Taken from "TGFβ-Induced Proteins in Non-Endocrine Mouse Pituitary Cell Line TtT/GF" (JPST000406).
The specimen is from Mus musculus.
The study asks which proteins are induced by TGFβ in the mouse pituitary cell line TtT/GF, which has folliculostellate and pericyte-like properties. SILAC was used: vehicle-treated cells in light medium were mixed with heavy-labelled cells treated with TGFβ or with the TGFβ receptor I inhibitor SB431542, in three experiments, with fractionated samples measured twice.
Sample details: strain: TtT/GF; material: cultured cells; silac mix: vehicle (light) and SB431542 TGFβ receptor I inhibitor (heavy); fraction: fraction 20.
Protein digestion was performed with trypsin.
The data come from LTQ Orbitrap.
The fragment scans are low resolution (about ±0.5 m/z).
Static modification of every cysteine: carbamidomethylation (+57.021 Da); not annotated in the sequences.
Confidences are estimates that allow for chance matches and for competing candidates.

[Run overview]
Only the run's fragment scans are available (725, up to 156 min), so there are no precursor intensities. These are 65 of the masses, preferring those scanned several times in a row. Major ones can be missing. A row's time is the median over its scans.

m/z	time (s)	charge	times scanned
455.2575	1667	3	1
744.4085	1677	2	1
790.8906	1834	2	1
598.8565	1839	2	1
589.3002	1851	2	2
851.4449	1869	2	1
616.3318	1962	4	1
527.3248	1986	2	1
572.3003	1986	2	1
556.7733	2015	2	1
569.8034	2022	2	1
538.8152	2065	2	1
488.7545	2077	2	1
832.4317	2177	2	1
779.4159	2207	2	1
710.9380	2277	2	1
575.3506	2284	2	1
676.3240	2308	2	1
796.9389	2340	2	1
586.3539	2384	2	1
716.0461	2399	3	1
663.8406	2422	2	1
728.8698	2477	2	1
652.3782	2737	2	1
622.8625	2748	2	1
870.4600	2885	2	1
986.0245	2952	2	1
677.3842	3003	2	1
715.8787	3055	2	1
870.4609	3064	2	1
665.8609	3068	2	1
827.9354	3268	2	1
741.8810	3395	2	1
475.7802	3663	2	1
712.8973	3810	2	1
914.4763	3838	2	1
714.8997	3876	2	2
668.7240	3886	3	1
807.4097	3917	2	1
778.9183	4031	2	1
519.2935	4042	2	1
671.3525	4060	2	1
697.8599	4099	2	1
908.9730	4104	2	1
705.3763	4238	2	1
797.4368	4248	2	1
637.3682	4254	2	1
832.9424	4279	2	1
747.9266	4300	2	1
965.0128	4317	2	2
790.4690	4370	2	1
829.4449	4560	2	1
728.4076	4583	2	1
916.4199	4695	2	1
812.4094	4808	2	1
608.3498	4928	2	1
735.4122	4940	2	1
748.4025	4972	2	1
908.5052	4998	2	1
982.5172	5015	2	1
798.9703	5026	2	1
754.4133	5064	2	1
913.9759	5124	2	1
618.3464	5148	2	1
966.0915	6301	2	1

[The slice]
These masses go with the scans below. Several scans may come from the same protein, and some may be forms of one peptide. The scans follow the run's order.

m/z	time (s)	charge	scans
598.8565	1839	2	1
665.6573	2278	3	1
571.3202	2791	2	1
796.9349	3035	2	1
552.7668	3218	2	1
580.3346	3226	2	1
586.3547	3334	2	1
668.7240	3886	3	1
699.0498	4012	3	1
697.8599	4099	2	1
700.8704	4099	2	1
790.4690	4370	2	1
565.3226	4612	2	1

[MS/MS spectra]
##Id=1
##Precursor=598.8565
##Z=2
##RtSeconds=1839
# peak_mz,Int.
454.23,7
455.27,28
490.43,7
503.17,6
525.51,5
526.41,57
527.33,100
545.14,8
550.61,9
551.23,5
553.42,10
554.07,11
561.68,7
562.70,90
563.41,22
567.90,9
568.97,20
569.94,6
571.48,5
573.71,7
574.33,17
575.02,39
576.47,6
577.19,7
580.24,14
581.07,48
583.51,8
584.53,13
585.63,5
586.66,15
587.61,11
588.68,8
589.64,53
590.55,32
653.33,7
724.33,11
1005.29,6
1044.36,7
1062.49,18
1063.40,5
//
Explained peaks: b5-18 at 455.27; b6-18 at 526.41; b6-17 at 527.33; parent-18^2+ at 589.64; y6 at 653.33; y7 at 724.33; y11 at 1062.49; y11 M+1 at 1063.40
Potential peptides:
1) K(+6.02)GPALAIQSGDK(+6.02) (prob. 0.25)
Protein: RNA-binding protein 14 (Rbm14, Q8C2Q3), if the peptide is right

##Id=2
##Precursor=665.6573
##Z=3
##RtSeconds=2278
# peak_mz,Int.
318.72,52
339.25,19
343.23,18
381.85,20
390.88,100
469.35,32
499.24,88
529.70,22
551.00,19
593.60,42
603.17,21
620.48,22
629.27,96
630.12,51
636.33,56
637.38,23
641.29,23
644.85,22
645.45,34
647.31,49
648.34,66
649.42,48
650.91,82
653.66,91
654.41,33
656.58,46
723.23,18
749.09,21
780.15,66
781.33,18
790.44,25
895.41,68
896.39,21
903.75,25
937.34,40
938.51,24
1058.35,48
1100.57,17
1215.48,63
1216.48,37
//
Explained peaks: y5^2+ at 318.72; y3 at 339.25; y7^2+ at 390.88; b8^2+ at 469.35; y4 at 499.24; y9^2+ at 529.70; b9^2+ at 551.00; y10^2+ or y15^3+ at 603.17; y5 at 636.33; y5 M+1 at 637.38; y11-18^2+ at 644.85; y11^2+ at 653.66; y6 at 723.23; b13^2+ at 749.09; y7 at 780.15; y7 M+1 at 781.33; b7 at 790.44; y8 at 895.41; y8 M+1 at 896.39; y15^2+ at 903.75; b8 at 937.34; b8 M+1 at 938.51; y9 at 1058.35; b9 at 1100.57; b10 at 1215.48; b10 M+1 at 1216.48
Potential peptides:
1) TSLR(+6.02)PQTFYDGSHCSAR(+6.02) (prob. 0.99)
Protein: S-methyl-5'-thioadenosine phosphorylase (Mtap, Q9CQ65)

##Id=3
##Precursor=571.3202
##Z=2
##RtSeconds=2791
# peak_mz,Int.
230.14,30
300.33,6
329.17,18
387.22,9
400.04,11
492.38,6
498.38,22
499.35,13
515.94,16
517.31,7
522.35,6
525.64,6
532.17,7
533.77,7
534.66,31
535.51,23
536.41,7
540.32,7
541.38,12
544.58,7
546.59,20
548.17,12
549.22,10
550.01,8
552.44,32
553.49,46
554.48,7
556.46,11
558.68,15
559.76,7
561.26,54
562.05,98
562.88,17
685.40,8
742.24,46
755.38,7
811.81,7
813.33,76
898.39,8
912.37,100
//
Explained peaks: b2 at 230.14; y2 at 300.33; b3 at 329.17; y3 at 387.22; b4 at 400.04; parent-18^2+ at 562.05; y6 at 685.40; y7 at 742.24; b8 at 755.38; y8 at 813.33; y9 at 912.37
Potential peptides:
1) TQVAGGQLSFK(+6.02) (prob. 0.99)
Protein: Ran GTPase-activating protein 1 (Rangap1, P46061)

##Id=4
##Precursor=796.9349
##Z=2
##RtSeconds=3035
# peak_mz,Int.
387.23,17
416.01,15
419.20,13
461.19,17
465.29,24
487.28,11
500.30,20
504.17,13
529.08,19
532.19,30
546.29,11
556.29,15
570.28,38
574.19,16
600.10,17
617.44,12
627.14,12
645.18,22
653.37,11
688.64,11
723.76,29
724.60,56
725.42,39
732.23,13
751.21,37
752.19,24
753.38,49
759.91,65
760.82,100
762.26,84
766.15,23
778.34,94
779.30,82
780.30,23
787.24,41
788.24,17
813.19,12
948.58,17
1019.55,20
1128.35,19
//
Explained peaks: y5 at 465.29; a6 at 546.29; b6-18 at 556.29; b6 at 574.19; b7-18 at 627.14; b7 at 645.18; b8 at 732.23; y16^2+ at 753.38; y8 at 762.26; b9-18 at 813.19; y10 at 948.58; y11 at 1019.55; b12 at 1128.35
Potential peptides:
1) SVSSNVASVSPIPAGSK(+6.02) (prob. 0.80)
Protein: Cytoplasmic dynein 1 light intermediate chain 1 (Dync1li1, Q8R1Q8), if the peptide is right

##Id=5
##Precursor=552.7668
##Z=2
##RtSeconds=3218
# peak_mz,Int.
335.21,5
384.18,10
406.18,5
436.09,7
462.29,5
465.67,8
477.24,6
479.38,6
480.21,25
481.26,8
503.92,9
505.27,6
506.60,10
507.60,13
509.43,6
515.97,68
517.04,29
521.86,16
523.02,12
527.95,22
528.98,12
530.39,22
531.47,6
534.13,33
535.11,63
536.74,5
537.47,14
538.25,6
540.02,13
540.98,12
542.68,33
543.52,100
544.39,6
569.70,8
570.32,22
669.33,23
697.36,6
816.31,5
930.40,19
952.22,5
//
Explained peaks: y5^2+ at 335.21; y3 at 384.18; b5 at 436.09; y8^2+ at 465.67; y9^2+ at 509.43; b6 at 535.11; parent-18^2+ at 543.52; y4 at 570.32; y5 at 669.33; y6 at 816.31; y8 at 930.40
Potential peptides:
1) SSGGFVWACK(+6.02) (prob. 0.99)
Protein: Isocitrate dehydrogenase [NADP], mitochondrial (Idh2, P54071)

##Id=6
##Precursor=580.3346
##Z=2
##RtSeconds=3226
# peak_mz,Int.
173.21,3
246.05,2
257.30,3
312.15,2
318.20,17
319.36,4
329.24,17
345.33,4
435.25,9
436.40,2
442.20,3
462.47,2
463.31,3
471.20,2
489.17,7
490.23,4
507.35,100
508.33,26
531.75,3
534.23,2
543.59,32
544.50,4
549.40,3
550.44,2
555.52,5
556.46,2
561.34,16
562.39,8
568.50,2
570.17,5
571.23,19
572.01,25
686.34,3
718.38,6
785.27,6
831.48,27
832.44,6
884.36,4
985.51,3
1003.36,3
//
Explained peaks: b3-17 at 312.15; b3 at 329.24; b4 at 442.20; parent-18^2+ at 571.23; b6 at 686.34; y6 at 718.38; b7 at 785.27; y7 at 831.48; y7 M+1 at 832.44; b8 at 884.36
Potential peptides:
1) RGDLPFVVTR (prob. 0.99)
Protein: Myosin-9 (Myh9, Q8VDD5)

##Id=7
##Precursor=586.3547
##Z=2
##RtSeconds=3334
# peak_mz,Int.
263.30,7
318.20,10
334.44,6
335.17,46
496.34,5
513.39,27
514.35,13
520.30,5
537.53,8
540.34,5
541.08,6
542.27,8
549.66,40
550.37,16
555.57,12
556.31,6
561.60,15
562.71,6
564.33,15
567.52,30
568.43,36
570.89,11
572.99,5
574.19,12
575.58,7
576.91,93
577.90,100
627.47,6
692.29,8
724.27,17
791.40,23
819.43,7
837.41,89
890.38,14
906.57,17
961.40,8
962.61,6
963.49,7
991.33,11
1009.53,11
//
Explained peaks: b3-17 at 318.20; b3 at 335.17; parent-18^2+ at 576.91; b6 at 692.29; y6 at 724.27; b7 at 791.40; y7-18 at 819.43; y7 at 837.41; b8 at 890.38; a9 at 963.49; b9 at 991.33; y9 at 1009.53
Potential peptides:
1) R(+6.02)GDLPFVVTR(+6.02) (prob. 0.99)
Protein: Myosin-9 (Myh9, Q8VDD5)

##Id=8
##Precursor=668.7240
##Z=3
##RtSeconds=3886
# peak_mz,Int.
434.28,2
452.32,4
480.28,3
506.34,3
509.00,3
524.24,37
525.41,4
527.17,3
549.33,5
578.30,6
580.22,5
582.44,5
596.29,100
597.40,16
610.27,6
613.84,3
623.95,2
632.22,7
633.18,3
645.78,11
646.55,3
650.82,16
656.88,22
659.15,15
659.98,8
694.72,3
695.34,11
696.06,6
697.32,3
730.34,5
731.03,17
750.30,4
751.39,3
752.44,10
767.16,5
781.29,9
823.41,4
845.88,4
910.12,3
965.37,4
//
Explained peaks: b5-17 at 527.17; y13^2+ at 645.78; y14^2+ at 695.34; b7-17 at 697.32; y15^2+ at 731.03; y7 at 752.44; y16^2+ at 781.29; y8 at 823.41; y18^2+ at 910.12
Potential peptides:
1) QGQETAVAPSLVAPALSK(+6.02)PK(+6.02) (prob. 0.90)
Protein: Microtubule-associated protein RP/EB family member 1 (Mapre1, Q61166)

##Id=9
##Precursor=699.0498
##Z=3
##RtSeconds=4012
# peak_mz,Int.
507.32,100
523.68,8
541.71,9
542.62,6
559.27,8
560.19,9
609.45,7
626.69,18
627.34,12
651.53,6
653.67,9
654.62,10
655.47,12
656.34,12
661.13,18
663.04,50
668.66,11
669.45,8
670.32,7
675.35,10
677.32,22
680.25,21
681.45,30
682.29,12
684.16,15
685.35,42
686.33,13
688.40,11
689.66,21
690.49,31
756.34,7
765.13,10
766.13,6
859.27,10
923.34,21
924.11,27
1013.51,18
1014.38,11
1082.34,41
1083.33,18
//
Explained peaks: y9^2+ at 507.32; b10^2+ at 541.71; y13^2+ at 684.16; y6 at 685.35; y6 M+1 at 686.33; y7 at 756.34; b16^2+ at 859.27; b17^2+ at 923.34; y9 at 1013.51; y9 M+1 at 1014.38; b10 at 1082.34; b10 M+1 at 1083.33
Potential peptides:
1) K(+6.02)TYITDPVSAPCAPPLQPK(+6.02) (prob. 0.90)
Protein: Lipoma-preferred partner homolog (Lpp, Q8BFW7)

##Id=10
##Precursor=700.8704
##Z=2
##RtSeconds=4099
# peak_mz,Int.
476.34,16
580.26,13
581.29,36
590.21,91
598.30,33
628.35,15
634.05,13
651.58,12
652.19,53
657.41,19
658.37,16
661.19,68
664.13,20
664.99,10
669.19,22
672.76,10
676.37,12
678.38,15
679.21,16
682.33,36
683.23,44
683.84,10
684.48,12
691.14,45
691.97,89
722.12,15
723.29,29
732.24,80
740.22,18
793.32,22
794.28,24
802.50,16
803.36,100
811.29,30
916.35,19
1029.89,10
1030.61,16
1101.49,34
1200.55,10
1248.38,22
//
Explained peaks: y3 at 476.34; b6-18 at 580.26; y4 at 590.21; b6 at 598.30; y12^2+ at 657.41; y5 at 661.19; b7 at 669.19; parent-18^2+ at 691.97; b8-17 at 723.29; y6 at 732.24; b8 at 740.22; b9-18 at 793.32; b9-17 at 794.28; y7 at 803.36; b9 at 811.29; y8 at 916.35; y9 at 1030.61; y10 at 1101.49; y11 at 1200.55; b12 at 1248.38
Potential peptides:
1) SLVANLAAANCYK(+6.02) (prob. 0.99)
Protein: Adenosine kinase (Adk, P55264)

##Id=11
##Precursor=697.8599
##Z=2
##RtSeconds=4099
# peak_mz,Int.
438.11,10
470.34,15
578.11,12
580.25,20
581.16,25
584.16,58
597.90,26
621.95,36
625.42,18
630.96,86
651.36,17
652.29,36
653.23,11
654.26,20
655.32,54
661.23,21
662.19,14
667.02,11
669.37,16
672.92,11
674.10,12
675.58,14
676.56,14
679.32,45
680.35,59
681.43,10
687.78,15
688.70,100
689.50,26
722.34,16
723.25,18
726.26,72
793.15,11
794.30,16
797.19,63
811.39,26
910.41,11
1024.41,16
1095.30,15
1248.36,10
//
Compared with scan 10, this peptide measures about 6.02 Da lighter. Shared peaks include scan 10's b7 and b9. Moved by the same mass: that scan's y4 to 584.16, y5 to 655.32, y6 to 726.26, y7 to 797.19, y8 to 910.41.
Explained peaks: b6-18 at 580.25; b6-17 at 581.16; y4 at 584.16; y11^2+ at 597.90; b7-18 at 651.36; b7-17 at 652.29; b7-17 M+1 at 653.23; y12^2+ at 654.26; y5 at 655.32; b7 at 669.37; parent-18^2+ at 688.70; b8-18 at 722.34; b8-17 at 723.25; y6 at 726.26; b9-17 at 794.30; y7 at 797.19; b9 at 811.39; y8 at 910.41; y9 at 1024.41
Potential peptides:
1) SLVANLAAANCYK (prob. 0.99)
Protein: Adenosine kinase (Adk, P55264)

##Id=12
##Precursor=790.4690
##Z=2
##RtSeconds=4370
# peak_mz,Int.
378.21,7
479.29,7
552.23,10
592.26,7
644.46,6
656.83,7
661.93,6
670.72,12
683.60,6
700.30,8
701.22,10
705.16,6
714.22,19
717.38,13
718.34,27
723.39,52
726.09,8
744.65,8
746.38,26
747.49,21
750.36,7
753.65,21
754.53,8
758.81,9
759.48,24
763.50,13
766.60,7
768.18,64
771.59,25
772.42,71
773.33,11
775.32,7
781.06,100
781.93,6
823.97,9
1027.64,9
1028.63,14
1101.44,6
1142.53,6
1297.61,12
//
Explained peaks: y3 at 378.21; y4 at 479.29; b5 at 552.23; y5 at 592.26; parent-18^2+ at 781.06; y9 at 1028.63; b10 at 1101.44; y10 at 1142.53
Potential peptides:
1) NVSHNPLLLLTPQK(+6.02) (prob. 0.99)
Protein: Cytosolic phospholipase A2 (Pla2g4a, P47713)

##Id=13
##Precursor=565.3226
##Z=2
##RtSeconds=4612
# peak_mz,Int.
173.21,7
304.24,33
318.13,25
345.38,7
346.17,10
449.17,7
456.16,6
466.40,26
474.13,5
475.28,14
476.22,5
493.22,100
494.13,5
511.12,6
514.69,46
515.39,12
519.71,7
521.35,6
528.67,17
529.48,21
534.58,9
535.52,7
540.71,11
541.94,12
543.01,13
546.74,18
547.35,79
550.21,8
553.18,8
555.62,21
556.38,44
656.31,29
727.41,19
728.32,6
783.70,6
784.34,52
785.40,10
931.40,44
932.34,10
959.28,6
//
Explained peaks: a3 at 318.13; b3 at 346.17; b5-18 at 456.16; y9^2+ at 466.40; b5 at 474.13; y5-18 at 475.28; y5 at 493.22; y5 M+1 at 494.13; y10^2+ at 514.69; parent-18^2+ at 556.38; y6 at 656.31; y7 at 727.41; y7 M+1 at 728.32; y8 at 784.34; y8 M+1 at 785.40; y9 at 931.40; y9 M+1 at 932.34; b10-18 at 959.28
Potential peptides:
1) TPFGAYGGLLK(+6.02) (prob. 0.99)
Protein: 3-ketoacyl-CoA thiolase, mitochondrial (Acaa2, Q8BWT1)

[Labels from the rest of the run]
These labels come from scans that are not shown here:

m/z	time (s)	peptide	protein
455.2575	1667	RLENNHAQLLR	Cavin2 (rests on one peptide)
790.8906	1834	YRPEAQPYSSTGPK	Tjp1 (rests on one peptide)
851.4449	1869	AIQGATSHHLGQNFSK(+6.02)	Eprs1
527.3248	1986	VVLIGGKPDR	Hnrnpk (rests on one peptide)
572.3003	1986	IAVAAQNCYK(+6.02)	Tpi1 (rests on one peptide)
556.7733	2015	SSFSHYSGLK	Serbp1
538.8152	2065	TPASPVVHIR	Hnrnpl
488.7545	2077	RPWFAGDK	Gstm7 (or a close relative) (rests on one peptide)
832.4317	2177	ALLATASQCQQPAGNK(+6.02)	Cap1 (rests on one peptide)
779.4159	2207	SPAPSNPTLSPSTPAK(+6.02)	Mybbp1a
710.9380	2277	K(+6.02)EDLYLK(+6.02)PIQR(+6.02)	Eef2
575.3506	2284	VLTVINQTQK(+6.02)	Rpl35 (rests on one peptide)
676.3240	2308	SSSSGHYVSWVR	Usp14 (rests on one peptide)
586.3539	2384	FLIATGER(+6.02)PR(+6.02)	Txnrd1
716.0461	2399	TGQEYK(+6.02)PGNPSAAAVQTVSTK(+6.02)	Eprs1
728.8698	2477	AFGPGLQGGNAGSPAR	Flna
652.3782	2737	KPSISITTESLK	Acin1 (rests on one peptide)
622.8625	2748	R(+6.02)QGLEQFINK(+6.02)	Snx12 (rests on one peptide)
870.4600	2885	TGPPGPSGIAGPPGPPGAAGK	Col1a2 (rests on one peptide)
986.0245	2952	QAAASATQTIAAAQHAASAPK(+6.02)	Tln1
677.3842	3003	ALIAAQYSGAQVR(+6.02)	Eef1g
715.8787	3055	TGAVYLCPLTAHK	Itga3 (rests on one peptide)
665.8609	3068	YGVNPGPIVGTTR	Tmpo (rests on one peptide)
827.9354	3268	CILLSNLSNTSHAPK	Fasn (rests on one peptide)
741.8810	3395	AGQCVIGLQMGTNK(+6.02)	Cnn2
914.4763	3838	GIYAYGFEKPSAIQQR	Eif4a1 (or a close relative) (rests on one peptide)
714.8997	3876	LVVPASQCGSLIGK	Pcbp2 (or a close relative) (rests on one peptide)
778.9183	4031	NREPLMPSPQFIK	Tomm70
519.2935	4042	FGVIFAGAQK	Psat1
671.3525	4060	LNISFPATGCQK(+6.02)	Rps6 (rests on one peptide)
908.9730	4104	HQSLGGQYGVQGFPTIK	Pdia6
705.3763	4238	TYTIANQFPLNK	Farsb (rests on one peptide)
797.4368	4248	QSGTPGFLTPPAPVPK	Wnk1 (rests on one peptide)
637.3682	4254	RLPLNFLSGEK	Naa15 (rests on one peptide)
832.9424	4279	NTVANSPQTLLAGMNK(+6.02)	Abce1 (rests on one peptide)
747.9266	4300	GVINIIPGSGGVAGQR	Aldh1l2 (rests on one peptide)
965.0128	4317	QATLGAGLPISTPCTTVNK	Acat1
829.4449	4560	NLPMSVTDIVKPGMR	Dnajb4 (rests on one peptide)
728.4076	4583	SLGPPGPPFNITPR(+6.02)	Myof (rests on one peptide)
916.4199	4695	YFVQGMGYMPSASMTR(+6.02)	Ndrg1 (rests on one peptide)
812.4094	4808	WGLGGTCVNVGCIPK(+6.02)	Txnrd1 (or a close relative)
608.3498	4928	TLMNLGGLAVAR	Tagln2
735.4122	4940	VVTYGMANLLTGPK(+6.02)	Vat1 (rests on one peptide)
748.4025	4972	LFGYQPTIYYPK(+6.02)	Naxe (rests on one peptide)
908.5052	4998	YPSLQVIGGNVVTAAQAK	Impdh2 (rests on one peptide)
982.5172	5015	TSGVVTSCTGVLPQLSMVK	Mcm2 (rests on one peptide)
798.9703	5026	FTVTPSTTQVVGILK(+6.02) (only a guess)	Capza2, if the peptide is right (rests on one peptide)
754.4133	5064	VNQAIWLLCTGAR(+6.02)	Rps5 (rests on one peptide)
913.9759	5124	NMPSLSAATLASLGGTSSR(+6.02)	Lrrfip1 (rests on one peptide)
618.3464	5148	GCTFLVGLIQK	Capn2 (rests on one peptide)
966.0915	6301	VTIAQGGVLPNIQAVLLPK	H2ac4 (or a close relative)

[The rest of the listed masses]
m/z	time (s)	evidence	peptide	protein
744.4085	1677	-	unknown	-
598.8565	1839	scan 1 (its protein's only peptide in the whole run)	K(+6.02)GPALAIQSGDK(+6.02) (only a guess)	Rbm14, if the peptide is right (rests on one peptide)
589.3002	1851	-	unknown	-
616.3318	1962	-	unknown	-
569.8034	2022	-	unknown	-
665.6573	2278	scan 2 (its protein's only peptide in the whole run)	TSLR(+6.02)PQTFYDGSHCSAR(+6.02)	Mtap (rests on one peptide)
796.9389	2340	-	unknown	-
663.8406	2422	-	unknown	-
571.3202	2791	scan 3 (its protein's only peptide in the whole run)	TQVAGGQLSFK(+6.02)	Rangap1 (rests on one peptide)
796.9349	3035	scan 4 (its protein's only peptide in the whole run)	SVSSNVASVSPIPAGSK(+6.02) (uncertain)	Dync1li1, if the peptide is right (rests on one peptide)
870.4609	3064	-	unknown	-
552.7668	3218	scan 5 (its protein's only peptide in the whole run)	SSGGFVWACK(+6.02)	Idh2 (rests on one peptide)
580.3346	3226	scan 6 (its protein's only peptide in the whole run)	RGDLPFVVTR	Myh9 (rests on one peptide)
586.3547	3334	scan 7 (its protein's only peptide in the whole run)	R(+6.02)GDLPFVVTR(+6.02)	Myh9 (rests on one peptide)
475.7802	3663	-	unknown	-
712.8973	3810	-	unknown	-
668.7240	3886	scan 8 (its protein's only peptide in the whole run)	QGQETAVAPSLVAPALSK(+6.02)PK(+6.02)	Mapre1 (rests on one peptide)
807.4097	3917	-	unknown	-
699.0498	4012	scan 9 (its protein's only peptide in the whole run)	K(+6.02)TYITDPVSAPCAPPLQPK(+6.02)	Lpp (rests on one peptide)
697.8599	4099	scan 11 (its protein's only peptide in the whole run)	SLVANLAAANCYK	Adk (rests on one peptide)
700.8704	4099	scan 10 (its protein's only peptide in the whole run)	SLVANLAAANCYK(+6.02)	Adk (rests on one peptide)
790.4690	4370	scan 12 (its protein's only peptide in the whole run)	NVSHNPLLLLTPQK(+6.02)	Pla2g4a (rests on one peptide)
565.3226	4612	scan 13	TPFGAYGGLLK(+6.02)	Acaa2